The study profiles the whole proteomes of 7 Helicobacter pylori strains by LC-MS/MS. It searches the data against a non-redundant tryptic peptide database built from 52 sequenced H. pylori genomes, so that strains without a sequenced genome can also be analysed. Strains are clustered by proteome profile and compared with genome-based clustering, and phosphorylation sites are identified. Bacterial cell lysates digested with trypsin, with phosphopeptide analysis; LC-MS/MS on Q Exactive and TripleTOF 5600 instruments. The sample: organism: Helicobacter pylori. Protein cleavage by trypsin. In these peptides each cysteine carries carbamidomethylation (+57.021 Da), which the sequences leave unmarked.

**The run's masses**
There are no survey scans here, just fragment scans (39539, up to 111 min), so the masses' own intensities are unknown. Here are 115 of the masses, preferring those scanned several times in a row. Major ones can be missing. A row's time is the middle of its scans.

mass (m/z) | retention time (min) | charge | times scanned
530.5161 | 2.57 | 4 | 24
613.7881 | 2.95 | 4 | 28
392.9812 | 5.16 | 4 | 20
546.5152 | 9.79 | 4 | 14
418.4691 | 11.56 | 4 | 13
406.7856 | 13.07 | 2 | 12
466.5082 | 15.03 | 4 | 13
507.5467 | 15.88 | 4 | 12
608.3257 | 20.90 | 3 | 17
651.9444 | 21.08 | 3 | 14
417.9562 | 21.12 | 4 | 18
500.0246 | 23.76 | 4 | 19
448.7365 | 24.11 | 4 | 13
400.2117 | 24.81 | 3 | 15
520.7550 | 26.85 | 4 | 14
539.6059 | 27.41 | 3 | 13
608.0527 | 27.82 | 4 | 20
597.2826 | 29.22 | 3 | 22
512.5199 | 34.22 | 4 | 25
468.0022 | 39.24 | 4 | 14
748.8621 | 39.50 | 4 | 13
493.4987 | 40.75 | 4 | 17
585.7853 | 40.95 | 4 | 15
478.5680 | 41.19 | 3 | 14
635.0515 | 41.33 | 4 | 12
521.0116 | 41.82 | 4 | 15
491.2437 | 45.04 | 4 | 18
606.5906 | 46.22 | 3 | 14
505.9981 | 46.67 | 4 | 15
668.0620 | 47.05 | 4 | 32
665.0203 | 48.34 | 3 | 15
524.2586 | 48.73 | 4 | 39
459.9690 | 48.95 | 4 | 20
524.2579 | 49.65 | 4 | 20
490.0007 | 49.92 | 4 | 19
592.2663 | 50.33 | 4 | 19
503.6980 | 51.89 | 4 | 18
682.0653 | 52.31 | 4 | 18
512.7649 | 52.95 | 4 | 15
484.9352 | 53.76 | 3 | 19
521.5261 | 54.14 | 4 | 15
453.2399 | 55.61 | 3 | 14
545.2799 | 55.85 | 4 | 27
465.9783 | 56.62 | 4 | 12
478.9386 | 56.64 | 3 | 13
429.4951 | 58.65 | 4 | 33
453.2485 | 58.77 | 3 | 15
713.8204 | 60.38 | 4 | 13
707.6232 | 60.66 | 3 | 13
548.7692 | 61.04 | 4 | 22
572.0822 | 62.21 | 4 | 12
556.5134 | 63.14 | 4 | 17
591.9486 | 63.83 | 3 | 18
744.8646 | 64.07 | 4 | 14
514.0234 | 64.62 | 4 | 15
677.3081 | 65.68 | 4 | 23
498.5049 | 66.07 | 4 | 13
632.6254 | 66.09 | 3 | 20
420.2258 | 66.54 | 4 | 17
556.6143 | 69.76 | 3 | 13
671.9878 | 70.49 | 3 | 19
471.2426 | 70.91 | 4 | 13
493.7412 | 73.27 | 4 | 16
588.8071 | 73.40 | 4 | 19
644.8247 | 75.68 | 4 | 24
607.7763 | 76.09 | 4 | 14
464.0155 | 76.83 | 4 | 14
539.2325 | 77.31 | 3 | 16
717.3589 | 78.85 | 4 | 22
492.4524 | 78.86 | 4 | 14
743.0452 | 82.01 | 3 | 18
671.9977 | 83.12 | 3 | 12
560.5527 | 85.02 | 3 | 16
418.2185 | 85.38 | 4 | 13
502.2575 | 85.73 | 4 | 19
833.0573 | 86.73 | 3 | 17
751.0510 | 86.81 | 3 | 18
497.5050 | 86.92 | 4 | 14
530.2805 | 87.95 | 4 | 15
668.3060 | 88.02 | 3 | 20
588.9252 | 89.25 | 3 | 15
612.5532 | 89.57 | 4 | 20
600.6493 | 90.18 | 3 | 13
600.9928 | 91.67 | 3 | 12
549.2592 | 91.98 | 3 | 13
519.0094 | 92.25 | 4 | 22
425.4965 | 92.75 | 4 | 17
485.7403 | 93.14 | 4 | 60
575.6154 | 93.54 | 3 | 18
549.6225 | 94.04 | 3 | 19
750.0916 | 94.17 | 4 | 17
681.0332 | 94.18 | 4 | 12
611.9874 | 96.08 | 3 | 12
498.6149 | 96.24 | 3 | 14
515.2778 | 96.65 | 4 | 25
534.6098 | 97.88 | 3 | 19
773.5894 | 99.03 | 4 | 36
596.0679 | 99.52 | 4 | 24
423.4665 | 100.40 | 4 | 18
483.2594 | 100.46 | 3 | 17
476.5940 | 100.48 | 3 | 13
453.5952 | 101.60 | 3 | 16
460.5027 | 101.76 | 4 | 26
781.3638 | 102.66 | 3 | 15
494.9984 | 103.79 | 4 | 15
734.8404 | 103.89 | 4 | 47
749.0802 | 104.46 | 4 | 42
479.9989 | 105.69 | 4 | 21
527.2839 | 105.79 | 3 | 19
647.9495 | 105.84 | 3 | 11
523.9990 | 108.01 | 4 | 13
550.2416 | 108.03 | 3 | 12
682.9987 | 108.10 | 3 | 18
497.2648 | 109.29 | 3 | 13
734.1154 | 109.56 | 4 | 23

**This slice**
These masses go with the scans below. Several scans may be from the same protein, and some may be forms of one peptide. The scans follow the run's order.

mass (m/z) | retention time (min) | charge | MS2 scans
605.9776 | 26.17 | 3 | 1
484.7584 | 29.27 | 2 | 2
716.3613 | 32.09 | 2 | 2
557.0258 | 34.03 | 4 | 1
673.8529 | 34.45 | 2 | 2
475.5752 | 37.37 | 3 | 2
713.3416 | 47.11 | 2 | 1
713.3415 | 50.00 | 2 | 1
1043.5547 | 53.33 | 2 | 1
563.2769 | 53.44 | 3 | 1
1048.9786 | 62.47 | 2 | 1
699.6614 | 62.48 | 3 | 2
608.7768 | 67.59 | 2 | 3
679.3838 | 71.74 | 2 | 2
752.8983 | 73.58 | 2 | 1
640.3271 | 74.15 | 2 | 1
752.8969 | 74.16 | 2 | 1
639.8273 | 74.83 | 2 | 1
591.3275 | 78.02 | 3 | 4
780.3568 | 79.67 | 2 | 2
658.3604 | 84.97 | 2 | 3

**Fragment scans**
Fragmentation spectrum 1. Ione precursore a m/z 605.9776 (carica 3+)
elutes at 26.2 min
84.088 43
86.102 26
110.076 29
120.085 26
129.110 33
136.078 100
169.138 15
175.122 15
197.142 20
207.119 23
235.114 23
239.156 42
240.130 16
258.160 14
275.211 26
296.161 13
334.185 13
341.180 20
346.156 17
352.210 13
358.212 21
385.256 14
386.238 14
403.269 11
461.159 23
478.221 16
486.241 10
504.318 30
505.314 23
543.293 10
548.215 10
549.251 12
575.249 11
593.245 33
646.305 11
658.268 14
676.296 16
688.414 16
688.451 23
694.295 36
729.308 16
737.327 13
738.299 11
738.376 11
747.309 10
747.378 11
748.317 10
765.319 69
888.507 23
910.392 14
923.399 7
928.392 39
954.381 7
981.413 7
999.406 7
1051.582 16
Candidate: KSDFDTAYAEALTQKK, firm
Source protein: Cytochrome c oxidase, monoheme subunit, membrane-bound (FixO) (HP_0145, O24956)
Interpreted peaks: 136.078 = imm Y, 275.211 = y2, 385.256 = y3-H2O, 386.238 = y3-NH3, 403.269 = y3, 478.221 = b4, 504.318 = y4, 575.249 = b5-H2O, 593.245 = b5, 676.296 = b6-H2O, 688.451 = y6, 694.295 = b6, 747.309 = b7-H2O, 748.317 = b7-NH3, 765.319 = b7, 888.507 = y8, 910.392 = b8-H2O, 928.392 = b8, 981.413 = b9-H2O, 999.406 = b9, 1051.582 = y9

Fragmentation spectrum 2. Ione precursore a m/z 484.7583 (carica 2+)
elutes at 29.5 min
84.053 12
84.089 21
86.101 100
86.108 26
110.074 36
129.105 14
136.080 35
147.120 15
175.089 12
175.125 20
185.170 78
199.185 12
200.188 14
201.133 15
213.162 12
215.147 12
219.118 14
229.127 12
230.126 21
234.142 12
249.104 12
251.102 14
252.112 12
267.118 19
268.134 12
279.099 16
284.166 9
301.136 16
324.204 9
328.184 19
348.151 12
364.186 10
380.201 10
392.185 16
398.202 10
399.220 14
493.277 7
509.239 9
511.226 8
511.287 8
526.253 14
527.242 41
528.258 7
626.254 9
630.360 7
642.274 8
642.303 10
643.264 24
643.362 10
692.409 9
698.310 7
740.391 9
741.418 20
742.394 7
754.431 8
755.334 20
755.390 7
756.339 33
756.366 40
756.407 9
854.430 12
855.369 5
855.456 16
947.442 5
Candidate: none found

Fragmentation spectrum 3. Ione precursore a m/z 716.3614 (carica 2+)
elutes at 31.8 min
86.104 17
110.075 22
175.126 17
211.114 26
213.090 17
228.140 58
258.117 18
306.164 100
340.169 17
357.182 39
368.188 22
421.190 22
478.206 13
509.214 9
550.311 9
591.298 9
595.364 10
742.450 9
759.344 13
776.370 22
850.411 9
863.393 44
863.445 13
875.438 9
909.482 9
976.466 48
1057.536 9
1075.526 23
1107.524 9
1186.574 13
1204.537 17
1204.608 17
Candidate: VQEVLSGQLGDMR, firm
Source protein: Tat pathway signal sequence domain protein (AA973_02775, A0A1A9H8K6)
Interpreted peaks: 175.126 = y1, 211.114 = b2-NH3, 228.140 = b2, 306.164 = y2, 357.182 = b3, 421.190 = y3, 478.206 = y4, 591.298 = y5, 759.344 = y7-NH3, 776.370 = y7, 863.393 = y8, 976.466 = y9, 1057.536 = y10-H2O, 1075.526 = y10, 1186.574 = y11-H2O, 1204.608 = y11

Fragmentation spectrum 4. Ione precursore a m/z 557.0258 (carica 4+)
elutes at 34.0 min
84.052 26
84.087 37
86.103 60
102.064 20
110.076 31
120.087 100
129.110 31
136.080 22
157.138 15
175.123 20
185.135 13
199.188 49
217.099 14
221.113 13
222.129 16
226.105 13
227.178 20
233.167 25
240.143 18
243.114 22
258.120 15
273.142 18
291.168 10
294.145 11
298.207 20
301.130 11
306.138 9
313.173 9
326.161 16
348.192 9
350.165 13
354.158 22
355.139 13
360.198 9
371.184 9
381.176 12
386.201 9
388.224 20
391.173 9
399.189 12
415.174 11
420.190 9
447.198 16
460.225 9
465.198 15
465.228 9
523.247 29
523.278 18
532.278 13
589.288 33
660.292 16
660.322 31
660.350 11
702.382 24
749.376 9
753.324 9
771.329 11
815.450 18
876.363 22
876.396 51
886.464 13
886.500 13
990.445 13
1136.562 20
Candidate: KQNQFSEQVFLSEHYNAR, good
Source protein: Ribosomal protein uS12 methylthiotransferase RimO (rimO, A0A4Y4WVT5)
Interpreted peaks: 175.123 = y1, 240.143 = b2-NH3, 360.198 = y3, 523.247 = y4, 660.322 = y5, 771.329 = y6-H2O, 876.396 = y7, 990.445 = b8, 1136.562 = y9
Likely interfering peptide: LIALLGPSGSGK, 2+, precursor 556.83. Ions: 227.178 = b2, 291.168 = y3, 298.207 = b3, 348.192 = y4, 532.278 = y6, 589.288 = y7, 702.382 = y8, 886.500 = y10

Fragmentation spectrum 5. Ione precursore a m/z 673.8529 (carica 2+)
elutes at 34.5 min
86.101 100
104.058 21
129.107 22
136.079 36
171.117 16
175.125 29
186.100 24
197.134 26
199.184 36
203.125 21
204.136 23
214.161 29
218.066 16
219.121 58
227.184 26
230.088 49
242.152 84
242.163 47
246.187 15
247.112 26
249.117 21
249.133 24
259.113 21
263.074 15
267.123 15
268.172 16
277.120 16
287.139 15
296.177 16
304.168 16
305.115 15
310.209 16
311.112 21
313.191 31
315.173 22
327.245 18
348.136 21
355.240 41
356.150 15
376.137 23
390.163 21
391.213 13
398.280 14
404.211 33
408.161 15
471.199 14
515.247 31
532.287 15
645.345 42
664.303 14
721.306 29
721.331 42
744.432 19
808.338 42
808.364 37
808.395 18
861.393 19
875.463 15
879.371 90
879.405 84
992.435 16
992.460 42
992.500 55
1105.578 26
Candidate: GAILIASGCLSER, firm
Source protein: Ribosomal protein uS12 methylthiotransferase RimO (rimO, A0A4Y4WVT5)
Interpreted peaks: 175.125 = y1, 214.161 = a3, 242.152 = b3, 287.139 = y2-NH3, 304.168 = y2, 327.245 = a4, 355.240 = b4, 376.137 = ASGC internal, 645.345 = y12^2+, 664.303 = y5, 721.331 = y6, 808.364 = y7, 861.393 = y8-H2O, 879.405 = y8, 992.500 = y9, 1105.578 = y10

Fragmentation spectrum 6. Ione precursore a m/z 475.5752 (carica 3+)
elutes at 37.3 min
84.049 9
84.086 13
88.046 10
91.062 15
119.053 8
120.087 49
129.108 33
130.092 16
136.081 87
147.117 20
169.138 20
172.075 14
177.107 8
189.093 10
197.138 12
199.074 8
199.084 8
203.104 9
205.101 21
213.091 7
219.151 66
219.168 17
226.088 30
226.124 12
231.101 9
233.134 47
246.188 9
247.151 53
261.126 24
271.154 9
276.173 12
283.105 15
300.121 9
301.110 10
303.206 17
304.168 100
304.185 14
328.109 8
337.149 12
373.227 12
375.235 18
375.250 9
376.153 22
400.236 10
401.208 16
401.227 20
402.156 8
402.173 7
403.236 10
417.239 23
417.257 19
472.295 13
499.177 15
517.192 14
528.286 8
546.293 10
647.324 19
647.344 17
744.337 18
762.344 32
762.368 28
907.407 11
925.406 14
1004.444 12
Candidate: VFGVPYDTENGVK, firm
Source protein: Cytochrome c oxidase, monoheme subunit, membrane-bound (FixO) (HP_0145, O24956)
Interpreted peaks: 130.092 = y1-NH3, 147.117 = y1, 219.151 = a2, 246.188 = y2, 247.151 = b2, 276.173 = a3, 303.206 = y3, 304.168 = b3, 376.153 = PYD internal, 401.227 = FGVP internal, 403.236 = b4, 417.239 = y4, 528.286 = y5-H2O, 546.293 = y5, 647.344 = y6, 744.337 = y7-H2O, 762.368 = y7, 907.407 = y8-H2O

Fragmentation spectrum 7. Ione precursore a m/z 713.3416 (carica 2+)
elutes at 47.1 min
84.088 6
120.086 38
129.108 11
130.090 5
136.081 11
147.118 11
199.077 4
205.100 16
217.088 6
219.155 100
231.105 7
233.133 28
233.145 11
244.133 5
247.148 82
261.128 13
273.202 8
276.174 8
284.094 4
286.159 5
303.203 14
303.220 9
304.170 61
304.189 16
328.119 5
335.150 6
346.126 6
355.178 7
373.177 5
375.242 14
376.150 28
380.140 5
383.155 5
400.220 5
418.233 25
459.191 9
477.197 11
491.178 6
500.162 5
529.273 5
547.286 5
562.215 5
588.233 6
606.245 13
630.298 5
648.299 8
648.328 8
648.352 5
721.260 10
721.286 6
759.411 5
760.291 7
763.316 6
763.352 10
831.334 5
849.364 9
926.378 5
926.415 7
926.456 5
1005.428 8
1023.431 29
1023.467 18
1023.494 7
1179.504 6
Relative to scan 6, this peptide measures about 0.96 Da heavier. Shared peaks include that scan's b2, b3, y1 and y3.
Candidate: VFGVPYDTEN[+0.9840]GVK, good
Source protein: Cytochrome c oxidase, monoheme subunit, membrane-bound (FixO) (HP_0145, O24956)
Interpreted peaks: 130.090 = y1-NH3, 147.118 = y1, 199.077 = DT-H2O internal, 205.100 = FG internal, 217.088 = DT internal, 219.155 = a2, 233.133 = PY-CO internal, 247.148 = b2, 261.128 = PY internal, 276.174 = a3, 286.159 = b3-H2O, 303.203 = y3, 304.170 = b3, 328.119 = DTE-H2O internal, 346.126 = DTE internal, 373.177 = y7-H2O^2+, 376.150 = PYD internal, 400.220 = y4-H2O, 418.233 = y4, 477.197 = PYDT internal, 529.273 = y5-H2O, 547.286 = y5, 606.245 = PYDTE internal, 630.298 = y6-H2O, 648.328 = y6, 763.352 = y7, 926.415 = y8, 1005.428 = y9-H2O, 1023.467 = y9

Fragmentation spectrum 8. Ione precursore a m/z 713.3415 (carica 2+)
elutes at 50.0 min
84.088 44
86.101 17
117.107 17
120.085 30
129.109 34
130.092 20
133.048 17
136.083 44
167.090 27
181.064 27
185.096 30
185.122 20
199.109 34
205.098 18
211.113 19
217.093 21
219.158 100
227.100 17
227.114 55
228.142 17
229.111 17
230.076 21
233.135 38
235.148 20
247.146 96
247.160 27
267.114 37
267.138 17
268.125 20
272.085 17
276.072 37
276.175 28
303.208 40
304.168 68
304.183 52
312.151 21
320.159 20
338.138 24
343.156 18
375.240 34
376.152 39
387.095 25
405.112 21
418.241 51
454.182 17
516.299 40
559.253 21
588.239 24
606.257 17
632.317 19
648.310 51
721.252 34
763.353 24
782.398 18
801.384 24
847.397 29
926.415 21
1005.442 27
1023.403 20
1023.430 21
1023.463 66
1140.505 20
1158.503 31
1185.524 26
The same precursor as scan 7, but 3 min later. Shared peaks include that scan's b2, b3, y3, y4, y7, y8 and y9.
Candidate: VFGVPYDTEN[+0.9840]GVK, firm
Source protein: Cytochrome c oxidase, monoheme subunit, membrane-bound (FixO) (HP_0145, O24956)
Interpreted peaks: 120.085 = imm F, 130.092 = y1-NH3, 219.158 = a2, 247.146 = b2, 276.175 = a3, 303.208 = y3, 304.168 = b3, 376.152 = PYD internal, 418.241 = y4, 648.310 = y6, 763.353 = y7, 926.415 = y8, 1005.442 = y9-H2O, 1023.463 = y9

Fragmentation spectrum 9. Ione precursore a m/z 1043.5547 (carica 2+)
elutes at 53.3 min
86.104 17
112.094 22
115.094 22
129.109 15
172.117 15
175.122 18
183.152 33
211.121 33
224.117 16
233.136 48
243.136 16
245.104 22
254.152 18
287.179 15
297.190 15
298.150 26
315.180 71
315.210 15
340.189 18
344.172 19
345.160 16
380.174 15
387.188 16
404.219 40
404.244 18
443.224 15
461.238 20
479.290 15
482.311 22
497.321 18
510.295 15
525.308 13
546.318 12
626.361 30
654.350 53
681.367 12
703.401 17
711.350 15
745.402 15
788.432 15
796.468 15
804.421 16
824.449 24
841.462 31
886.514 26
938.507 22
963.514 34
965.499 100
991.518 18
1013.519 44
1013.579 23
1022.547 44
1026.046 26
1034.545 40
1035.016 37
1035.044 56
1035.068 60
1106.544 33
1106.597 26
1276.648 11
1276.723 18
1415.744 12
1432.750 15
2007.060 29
Candidate: SARPIEGLRPYTVLETAGR, good
Source protein: Cytochrome c oxidase, monoheme subunit, membrane-bound (FixO) (HP_0145, O24956)
Interpreted peaks: 129.109 = imm R, 175.122 = y1, 287.179 = a3, 298.150 = b3-NH3, 315.180 = b3, 344.172 = LET internal, 387.188 = y4-NH3, 404.219 = y4, 461.238 = PYTV internal, 497.321 = a5, 510.295 = PIEGL internal, 525.308 = b5, 626.361 = a6, 654.350 = b6, 711.350 = b7, 745.402 = y7, 796.468 = a8, 824.449 = b8, 886.514 = y16^2+, 963.514 = b9-NH3, 991.518 = y9-H2O, 1034.545 = precursor-H2O^2+, 1035.044 = precursor-H2O^2+ M+1, 1035.068 = precursor-NH3^2+, 1106.597 = y10, 1415.744 = y13-NH3, 1432.750 = y13

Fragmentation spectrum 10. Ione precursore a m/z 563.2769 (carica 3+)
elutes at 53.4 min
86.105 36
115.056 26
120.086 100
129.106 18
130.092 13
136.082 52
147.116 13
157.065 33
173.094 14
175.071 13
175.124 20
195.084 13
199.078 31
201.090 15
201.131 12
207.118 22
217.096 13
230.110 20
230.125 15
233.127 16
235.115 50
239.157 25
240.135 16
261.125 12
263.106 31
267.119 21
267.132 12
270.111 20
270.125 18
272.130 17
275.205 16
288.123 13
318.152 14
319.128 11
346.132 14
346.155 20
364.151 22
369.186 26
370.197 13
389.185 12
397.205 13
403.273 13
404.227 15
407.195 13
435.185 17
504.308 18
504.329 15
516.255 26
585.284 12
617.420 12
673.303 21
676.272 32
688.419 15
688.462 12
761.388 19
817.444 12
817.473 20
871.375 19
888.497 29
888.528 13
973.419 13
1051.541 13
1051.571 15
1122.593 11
Compared with scan 1, the neutral mass is about 128.10 Da lighter. The peaks in common include that scan's y2, y3, y4 and y9.
Candidate: SDFDTAYAEALTQKK, good
Source protein: Cytochrome c oxidase, monoheme subunit, membrane-bound (FixO) (HP_0145, O24956)
Interpreted peaks: 147.116 = y1, 175.071 = a2, 275.205 = y2, 403.273 = y3, 504.308 = y4, 617.420 = y5, 688.419 = y6, 817.473 = y7, 871.375 = b8, 888.528 = y8, 1051.571 = y9, 1122.593 = y10

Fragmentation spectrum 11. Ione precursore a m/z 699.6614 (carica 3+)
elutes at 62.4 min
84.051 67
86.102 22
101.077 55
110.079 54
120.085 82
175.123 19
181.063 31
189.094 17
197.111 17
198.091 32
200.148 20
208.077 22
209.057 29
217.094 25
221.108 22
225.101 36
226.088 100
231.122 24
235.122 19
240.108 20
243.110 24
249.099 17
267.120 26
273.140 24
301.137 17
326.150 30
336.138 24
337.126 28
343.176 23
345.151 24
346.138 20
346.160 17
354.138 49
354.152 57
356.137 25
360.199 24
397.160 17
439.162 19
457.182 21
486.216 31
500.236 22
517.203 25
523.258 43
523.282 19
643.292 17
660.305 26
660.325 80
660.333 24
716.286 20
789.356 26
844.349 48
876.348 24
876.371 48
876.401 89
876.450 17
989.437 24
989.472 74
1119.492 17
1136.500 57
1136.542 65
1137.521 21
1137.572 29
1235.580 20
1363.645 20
Relative to scan 4, the neutral mass is about 128.11 Da lighter. Recurring here: scan 4's y1, y3, y4, y5, y7 and y9.
Candidate: QNQFSEQVFLSEHYNAR, firm
Source protein: Ribosomal protein uS12 methylthiotransferase RimO (rimO, A0A4Y4WVT5)
Interpreted peaks: 175.123 = y1, 225.101 = b2-H2O, 226.088 = b2-NH3, 243.110 = b2, 343.176 = a3, 354.138 = b3-NH3, 360.199 = y3, 500.236 = b4-H2O, 517.203 = SEHY internal, 523.258 = y4, 643.292 = y5-NH3, 660.325 = y5, 716.286 = b6-H2O, 789.356 = y6, 844.349 = b7-H2O, 876.401 = y7, 989.472 = y8, 1119.492 = y9-NH3, 1136.542 = y9, 1235.580 = y10, 1363.645 = y11

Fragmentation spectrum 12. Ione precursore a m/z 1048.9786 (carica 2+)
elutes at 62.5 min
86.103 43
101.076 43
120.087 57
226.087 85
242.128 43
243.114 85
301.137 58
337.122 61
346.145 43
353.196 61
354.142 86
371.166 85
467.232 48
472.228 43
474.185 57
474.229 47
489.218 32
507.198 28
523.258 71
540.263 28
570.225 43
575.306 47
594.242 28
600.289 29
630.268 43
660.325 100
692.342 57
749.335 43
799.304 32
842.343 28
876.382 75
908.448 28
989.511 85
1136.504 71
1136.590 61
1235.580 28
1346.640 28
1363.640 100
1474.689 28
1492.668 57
The same neutral mass as scan 11, in a different charge state and at about the same time. Shared peaks include that scan's b2, y4, y5, y7, y10 and y11.
Candidate: QNQFSEQVFLSEHYNAR, firm
Source protein: Ribosomal protein uS12 methylthiotransferase RimO (rimO, A0A4Y4WVT5)
Interpreted peaks: 226.087 = b2-NH3, 243.114 = b2, 354.142 = b3-NH3, 371.166 = b3, 523.258 = y4, 660.325 = y5, 876.382 = y7, 989.511 = y8, 1136.590 = y9, 1235.580 = y10, 1346.640 = y11-NH3, 1363.640 = y11, 1474.689 = y12-H2O, 1492.668 = y12

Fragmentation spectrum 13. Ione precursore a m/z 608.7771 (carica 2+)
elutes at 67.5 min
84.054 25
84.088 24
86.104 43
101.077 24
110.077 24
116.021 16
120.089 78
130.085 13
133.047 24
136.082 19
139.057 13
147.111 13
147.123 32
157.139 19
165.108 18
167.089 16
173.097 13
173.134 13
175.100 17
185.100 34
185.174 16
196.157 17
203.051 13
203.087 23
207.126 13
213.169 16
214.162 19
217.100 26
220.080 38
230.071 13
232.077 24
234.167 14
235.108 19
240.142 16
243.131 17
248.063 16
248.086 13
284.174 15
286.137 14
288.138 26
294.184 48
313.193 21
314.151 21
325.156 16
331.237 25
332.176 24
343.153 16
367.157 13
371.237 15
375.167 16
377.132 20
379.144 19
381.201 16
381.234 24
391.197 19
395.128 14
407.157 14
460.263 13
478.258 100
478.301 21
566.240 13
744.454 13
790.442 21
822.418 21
Candidate: CSFCAIPSFK, firm
Source protein: Ribosomal protein uS12 methylthiotransferase RimO (rimO, A0A4Y4WVT5)
Interpreted peaks: 130.085 = y1-NH3, 133.047 = a1, 147.111 = y1, 220.080 = a2, 248.063 = b2, 294.184 = y2, 367.157 = a3, 377.132 = b3-H2O, 379.144 = FCA internal, 381.201 = y3, 395.128 = b3, 460.263 = y4-H2O, 478.258 = y4, 822.418 = y7

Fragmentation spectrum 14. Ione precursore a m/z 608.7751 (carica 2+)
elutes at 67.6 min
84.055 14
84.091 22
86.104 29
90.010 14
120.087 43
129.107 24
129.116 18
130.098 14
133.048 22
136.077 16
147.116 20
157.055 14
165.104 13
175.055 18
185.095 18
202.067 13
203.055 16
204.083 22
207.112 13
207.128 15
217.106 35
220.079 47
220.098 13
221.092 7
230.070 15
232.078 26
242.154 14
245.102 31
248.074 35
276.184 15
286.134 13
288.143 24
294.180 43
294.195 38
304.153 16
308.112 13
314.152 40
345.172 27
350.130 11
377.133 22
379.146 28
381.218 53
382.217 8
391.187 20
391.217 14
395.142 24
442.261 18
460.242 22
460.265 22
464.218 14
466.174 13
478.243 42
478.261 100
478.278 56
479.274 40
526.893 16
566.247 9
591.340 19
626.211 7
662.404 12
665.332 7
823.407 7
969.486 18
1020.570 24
The same precursor as scan 13 and at about the same time. Recurring here: that scan's y1, y2 and y4.
Candidate: CSFCAIPSFK, firm
Source protein: Ribosomal protein uS12 methylthiotransferase RimO (rimO, A0A4Y4WVT5)
Interpreted peaks: 133.048 = a1, 147.116 = y1, 220.079 = a2, 230.070 = b2-H2O, 248.074 = b2, 294.180 = y2, 377.133 = b3-H2O, 379.146 = FCA internal, 381.218 = y3, 382.217 = y3 M+1, 395.142 = b3, 460.265 = y4-H2O, 466.174 = SFCA internal, 478.261 = y4, 591.340 = y5, 626.211 = b5, 662.404 = y6, 969.486 = y8

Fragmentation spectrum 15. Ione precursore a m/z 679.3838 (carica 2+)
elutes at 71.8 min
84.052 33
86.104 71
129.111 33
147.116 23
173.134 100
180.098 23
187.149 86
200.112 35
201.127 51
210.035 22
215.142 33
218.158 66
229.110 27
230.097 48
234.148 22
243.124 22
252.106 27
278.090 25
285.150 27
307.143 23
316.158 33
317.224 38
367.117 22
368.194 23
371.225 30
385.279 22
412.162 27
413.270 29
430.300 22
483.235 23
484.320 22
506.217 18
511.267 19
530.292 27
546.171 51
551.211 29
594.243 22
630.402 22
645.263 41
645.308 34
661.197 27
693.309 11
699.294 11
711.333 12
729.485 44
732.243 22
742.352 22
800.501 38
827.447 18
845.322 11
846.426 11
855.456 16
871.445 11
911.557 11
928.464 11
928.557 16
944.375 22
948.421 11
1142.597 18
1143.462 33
Candidate: SLDNQAVSILVAK, firm
Source protein: Tumor necrosis factor alpha-inducing protein (C2842_03105, A0A2J9KJH0)
Interpreted peaks: 147.116 = y1, 173.134 = a2, 201.127 = b2, 218.158 = y2, 316.158 = b3, 317.224 = y3, 371.225 = AVSI internal, 413.270 = y4-NH3, 430.300 = y4, 630.402 = y6, 711.333 = b7-NH3, 729.485 = y7, 800.501 = y8, 911.557 = y9-NH3, 928.464 = b9, 928.557 = y9

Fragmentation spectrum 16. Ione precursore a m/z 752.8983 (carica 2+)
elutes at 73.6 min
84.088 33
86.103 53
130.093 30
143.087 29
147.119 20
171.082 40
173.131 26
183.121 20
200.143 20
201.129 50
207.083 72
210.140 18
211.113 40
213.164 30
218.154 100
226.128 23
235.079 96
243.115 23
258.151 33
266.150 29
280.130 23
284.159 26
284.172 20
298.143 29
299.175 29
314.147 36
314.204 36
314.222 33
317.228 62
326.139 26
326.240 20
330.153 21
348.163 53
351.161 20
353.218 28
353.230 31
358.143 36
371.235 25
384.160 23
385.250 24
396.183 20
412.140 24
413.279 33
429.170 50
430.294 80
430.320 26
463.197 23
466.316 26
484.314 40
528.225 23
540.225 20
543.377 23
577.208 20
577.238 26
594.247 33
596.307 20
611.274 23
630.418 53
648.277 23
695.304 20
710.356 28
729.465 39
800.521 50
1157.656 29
Compared with scan 15, this peptide measures about 147.03 Da heavier. Shared peaks include that scan's y1, y2, y3, y4 and y6. Moved by the same mass: that scan's b2 to 348.163 (b3 here), b3 to 463.197 (b4 here).
Candidate: M[+15.9949]SLDNQAVSILVAK, firm
Source protein: Tumor necrosis factor alpha-inducing protein (C2842_03105, A0A2J9KJH0)
Interpreted peaks: 147.119 = y1, 200.143 = y2-H2O, 201.129 = y2-NH3, 207.083 = a2, 218.154 = y2, 235.079 = b2, 258.151 = AVS internal, 284.159 = b3-CH4SO, 299.175 = QAV internal, 314.147 = NQA internal, 314.204 = SIL internal, 317.228 = y3, 330.153 = b3-H2O, 348.163 = b3, 358.143 = DNQ internal, 371.235 = AVSI internal, 413.279 = y4-NH3, 429.170 = DNQA internal, 430.294 = y4, 463.197 = b4, 543.377 = y5, 577.238 = b5, 630.418 = y6, 729.465 = y7, 800.521 = y8, 1157.656 = y11

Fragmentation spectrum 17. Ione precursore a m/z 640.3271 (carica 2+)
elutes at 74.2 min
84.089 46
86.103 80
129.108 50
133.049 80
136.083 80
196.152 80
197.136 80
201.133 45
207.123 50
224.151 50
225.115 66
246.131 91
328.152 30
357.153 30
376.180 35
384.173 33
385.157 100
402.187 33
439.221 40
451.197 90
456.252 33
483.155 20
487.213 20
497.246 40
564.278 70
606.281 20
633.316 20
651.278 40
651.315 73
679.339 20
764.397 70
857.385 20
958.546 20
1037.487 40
Candidate: QLCLISLGCSK via the M+1 peak, firm
Source protein: Ribosomal protein uS12 methylthiotransferase RimO (rimO, A0A4Y4WVT5)
Interpreted peaks: 384.173 = b3-H2O, 385.157 = b3-NH3, 402.187 = b3, 451.197 = y4, 497.246 = b4-H2O, 564.278 = y5, 633.316 = y6-H2O, 651.315 = y6, 764.397 = y7, 1037.487 = y9

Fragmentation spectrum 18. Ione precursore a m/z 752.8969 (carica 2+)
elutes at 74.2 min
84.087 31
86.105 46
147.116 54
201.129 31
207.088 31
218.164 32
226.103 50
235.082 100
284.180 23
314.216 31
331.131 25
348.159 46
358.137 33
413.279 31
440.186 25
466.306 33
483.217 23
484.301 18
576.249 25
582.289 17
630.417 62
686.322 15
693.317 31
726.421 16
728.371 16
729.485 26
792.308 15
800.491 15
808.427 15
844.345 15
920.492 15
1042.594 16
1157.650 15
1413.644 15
Same precursor as scan 16. The peaks in common include that scan's b3, y1, y6 and y11.
Candidate: M[+15.9949]SLDNQAVSILVAK, good
Source protein: Tumor necrosis factor alpha-inducing protein (C2842_03105, A0A2J9KJH0)
Interpreted peaks: 147.116 = y1, 348.159 = b3, 358.137 = DNQ internal, 413.279 = y4-NH3, 630.417 = y6, 729.485 = y7, 1157.650 = y11

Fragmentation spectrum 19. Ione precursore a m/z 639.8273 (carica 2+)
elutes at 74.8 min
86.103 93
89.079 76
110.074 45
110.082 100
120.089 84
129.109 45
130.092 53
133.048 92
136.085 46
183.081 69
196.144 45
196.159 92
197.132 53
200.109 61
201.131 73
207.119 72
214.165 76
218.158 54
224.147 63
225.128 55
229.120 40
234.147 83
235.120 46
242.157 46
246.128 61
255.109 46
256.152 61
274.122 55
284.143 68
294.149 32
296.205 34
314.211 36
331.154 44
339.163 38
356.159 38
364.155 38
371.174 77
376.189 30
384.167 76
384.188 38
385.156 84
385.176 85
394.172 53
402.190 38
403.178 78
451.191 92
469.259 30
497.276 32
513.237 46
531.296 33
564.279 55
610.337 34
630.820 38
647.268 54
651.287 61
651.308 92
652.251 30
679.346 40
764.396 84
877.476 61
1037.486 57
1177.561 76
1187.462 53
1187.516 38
Candidate: QLCLISLGCSK, firm
Source protein: Ribosomal protein uS12 methylthiotransferase RimO (rimO, A0A4Y4WVT5)
Interpreted peaks: 224.147 = b2-H2O, 225.128 = b2-NH3, 234.147 = y2, 242.157 = b2, 274.122 = y5-NH3^2+, 314.211 = LIS internal, 384.167 = b3-H2O, 385.156 = b3-NH3, 394.172 = y3, 402.190 = b3, 451.191 = y4, 564.279 = y5, 610.337 = b5-H2O, 630.820 = precursor-H2O^2+, 651.308 = y6, 764.396 = y7, 877.476 = y8, 1037.486 = y9

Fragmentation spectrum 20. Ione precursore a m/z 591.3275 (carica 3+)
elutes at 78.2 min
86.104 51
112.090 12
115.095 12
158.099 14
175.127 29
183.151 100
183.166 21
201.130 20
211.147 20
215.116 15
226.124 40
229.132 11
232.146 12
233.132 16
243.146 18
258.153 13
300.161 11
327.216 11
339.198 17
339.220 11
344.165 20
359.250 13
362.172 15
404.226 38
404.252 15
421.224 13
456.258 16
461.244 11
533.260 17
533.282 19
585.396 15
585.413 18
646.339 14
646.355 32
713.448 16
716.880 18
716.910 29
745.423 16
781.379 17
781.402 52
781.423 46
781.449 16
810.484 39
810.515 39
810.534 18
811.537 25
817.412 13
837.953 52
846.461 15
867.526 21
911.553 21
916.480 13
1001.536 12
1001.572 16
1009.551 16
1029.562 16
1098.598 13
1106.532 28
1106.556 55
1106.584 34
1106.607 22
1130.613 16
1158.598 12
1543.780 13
Candidate: PIEGLRPYTVLETAGR, firm
Source protein: Cytochrome c oxidase, monoheme subunit, membrane-bound (FixO) (HP_0145, O24956)
Interpreted peaks: 112.090 = imm R-NH3, 183.151 = a2, 211.147 = b2, 215.116 = y2-NH3, 232.146 = y2, 300.161 = IEG internal, 327.216 = GLR internal, 344.165 = PYT-H2O internal, 362.172 = PYT internal, 404.226 = y4, 456.258 = EGLR internal, 461.244 = PYTV internal, 533.260 = y5, 646.355 = y6, 716.910 = y13^2+, 745.423 = y7, 781.423 = y14^2+, 837.953 = y15^2+, 846.461 = y8, 1009.551 = y9, 1106.584 = y10, 1543.780 = y14-H2O

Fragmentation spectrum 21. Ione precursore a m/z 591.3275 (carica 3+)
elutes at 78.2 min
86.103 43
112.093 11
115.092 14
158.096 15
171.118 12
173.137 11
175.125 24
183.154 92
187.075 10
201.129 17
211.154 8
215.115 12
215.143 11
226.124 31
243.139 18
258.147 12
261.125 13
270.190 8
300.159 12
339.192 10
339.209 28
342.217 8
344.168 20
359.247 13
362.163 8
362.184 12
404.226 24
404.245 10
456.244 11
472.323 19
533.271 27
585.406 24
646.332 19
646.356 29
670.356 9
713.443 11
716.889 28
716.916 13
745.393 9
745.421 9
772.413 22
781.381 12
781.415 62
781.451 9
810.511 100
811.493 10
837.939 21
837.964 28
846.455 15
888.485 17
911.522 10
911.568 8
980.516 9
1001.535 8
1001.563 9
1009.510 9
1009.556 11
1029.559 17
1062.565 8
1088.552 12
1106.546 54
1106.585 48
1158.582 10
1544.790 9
The same precursor as scan 20 and at about the same time. The peaks in common include scan 20's y4, y5, y6, y7, y8, y10, y14^2+ and y15^2+.
Candidate: PIEGLRPYTVLETAGR, firm
Source protein: Cytochrome c oxidase, monoheme subunit, membrane-bound (FixO) (HP_0145, O24956)
Interpreted peaks: 158.096 = y1-NH3, 175.125 = y1, 183.154 = a2, 215.115 = y2-NH3, 300.159 = IEG internal, 404.226 = y4, 533.271 = y5, 646.356 = y6, 716.889 = y13^2+, 745.421 = y7, 772.413 = y14-H2O^2+, 781.415 = y14^2+, 837.964 = y15^2+, 846.455 = y8, 1009.510 = y9, 1009.556 = b9-H2O, 1088.552 = y10-H2O, 1106.585 = y10, 1544.790 = y14-NH3

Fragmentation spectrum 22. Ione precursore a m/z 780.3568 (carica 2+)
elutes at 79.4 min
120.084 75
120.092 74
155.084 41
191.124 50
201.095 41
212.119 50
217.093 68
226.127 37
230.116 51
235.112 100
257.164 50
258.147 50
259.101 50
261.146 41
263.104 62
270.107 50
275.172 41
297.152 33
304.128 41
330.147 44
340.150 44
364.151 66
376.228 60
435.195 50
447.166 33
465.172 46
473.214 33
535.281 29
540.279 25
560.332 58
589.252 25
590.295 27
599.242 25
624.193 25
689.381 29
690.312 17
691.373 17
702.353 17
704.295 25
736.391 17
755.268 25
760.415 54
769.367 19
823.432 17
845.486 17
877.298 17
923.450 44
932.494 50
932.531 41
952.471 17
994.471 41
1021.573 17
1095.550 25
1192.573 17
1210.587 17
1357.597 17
Candidate: SDFDTAYAEALTQK, firm
Source protein: Cytochrome c oxidase, monoheme subunit, membrane-bound (FixO) (HP_0145, O24956)
Interpreted peaks: 258.147 = y2-NH3, 275.172 = y2, 364.151 = FDT internal, 376.228 = y3, 447.166 = b4-H2O, 465.172 = b4, 560.332 = y5, 689.381 = y6, 760.415 = y7, 923.450 = y8, 1095.550 = y10, 1192.573 = y11-H2O, 1210.587 = y11

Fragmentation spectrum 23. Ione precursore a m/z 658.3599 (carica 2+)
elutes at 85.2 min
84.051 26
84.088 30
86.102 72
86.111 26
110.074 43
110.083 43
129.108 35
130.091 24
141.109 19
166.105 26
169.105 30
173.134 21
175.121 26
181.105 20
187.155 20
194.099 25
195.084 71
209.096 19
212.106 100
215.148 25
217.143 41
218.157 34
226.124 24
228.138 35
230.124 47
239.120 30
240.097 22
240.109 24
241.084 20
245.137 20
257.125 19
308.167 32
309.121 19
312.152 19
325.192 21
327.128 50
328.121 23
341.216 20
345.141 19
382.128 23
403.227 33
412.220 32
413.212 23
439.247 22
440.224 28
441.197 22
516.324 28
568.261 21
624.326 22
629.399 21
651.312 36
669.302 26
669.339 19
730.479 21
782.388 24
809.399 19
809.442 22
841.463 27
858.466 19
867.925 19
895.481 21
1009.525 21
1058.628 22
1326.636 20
Candidate: QESIQTILNAAK, firm
Source protein: Ribosomal protein uS12 methylthiotransferase RimO (rimO, A0A4Y4WVT5)
Interpreted peaks: 130.091 = y1-NH3, 218.157 = y2, 240.097 = b2-H2O, 241.084 = b2-NH3, 257.125 = NAA internal, 327.128 = b3-H2O, 328.121 = b3-NH3, 341.216 = ILN internal, 345.141 = b3, 403.227 = y4, 440.224 = b4-H2O, 441.197 = b4-NH3, 516.324 = y5, 568.261 = b5-H2O, 629.399 = y6, 669.302 = b6-H2O, 782.388 = b7-H2O, 841.463 = y8-NH3, 895.481 = b8-H2O, 1009.525 = b9-H2O, 1058.628 = y10

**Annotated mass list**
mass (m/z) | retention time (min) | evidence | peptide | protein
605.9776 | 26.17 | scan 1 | KSDFDTAYAEALTQKK | Cytochrome c oxidase, monoheme subunit, membrane-bound (FixO) (O24956)
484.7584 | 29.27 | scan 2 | unassigned | -
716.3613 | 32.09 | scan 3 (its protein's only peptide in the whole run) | VQEVLSGQLGDMR | Tat pathway signal sequence domain protein (A0A1A9H8K6) (rests on one peptide)
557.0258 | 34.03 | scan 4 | KQNQFSEQVFLSEHYNAR | rimO
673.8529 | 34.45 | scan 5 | GAILIASGCLSER | rimO
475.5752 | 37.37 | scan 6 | VFGVPYDTENGVK | Cytochrome c oxidase, monoheme subunit, membrane-bound (FixO) (O24956)
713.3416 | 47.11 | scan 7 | VFGVPYDTEN[+0.9840]GVK | Cytochrome c oxidase, monoheme subunit, membrane-bound (FixO) (O24956)
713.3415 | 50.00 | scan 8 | VFGVPYDTEN[+0.9840]GVK | Cytochrome c oxidase, monoheme subunit, membrane-bound (FixO) (O24956)
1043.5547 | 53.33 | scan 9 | SARPIEGLRPYTVLETAGR | Cytochrome c oxidase, monoheme subunit, membrane-bound (FixO) (O24956)
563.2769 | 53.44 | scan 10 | SDFDTAYAEALTQKK | Cytochrome c oxidase, monoheme subunit, membrane-bound (FixO) (O24956)
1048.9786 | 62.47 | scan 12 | QNQFSEQVFLSEHYNAR | rimO
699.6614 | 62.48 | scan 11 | QNQFSEQVFLSEHYNAR | rimO
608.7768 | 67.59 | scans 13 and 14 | CSFCAIPSFK | rimO
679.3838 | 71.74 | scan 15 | SLDNQAVSILVAK | Tumor necrosis factor alpha-inducing protein (A0A2J9KJH0)
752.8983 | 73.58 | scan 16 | M[+15.9949]SLDNQAVSILVAK | Tumor necrosis factor alpha-inducing protein (A0A2J9KJH0)
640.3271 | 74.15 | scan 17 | QLCLISLGCSK via the M+1 peak | rimO
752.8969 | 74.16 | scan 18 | M[+15.9949]SLDNQAVSILVAK | Tumor necrosis factor alpha-inducing protein (A0A2J9KJH0)
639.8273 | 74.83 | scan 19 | QLCLISLGCSK | rimO
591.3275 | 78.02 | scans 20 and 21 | PIEGLRPYTVLETAGR | Cytochrome c oxidase, monoheme subunit, membrane-bound (FixO) (O24956)
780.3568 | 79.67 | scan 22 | SDFDTAYAEALTQK | Cytochrome c oxidase, monoheme subunit, membrane-bound (FixO) (O24956)
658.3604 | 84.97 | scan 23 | QESIQTILNAAK | rimO

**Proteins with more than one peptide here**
- Scans 1, 6, 7, 8, 9, 10, 20, 21 and 22: 6 peptides of Cytochrome c oxidase, monoheme subunit, membrane-bound (FixO) (HP_0145, O24956). These scans cover residues 35-53 and 143-171 of its 232 residues.
- Scans 4, 5, 11, 12, 13, 14, 17, 19 and 23: 6 peptides of Ribosomal protein uS12 methylthiotransferase RimO (rimO, A0A4Y4WVT5). These scans cover residues 8-18, 58-69, 74-86, 117-134 and 155-164 of its 439 residues.
- Scans 15, 16 and 18: 2 peptides of Tumor necrosis factor alpha-inducing protein (C2842_03105, A0A2J9KJH0). These scans cover residues 159-172 of its 192 residues.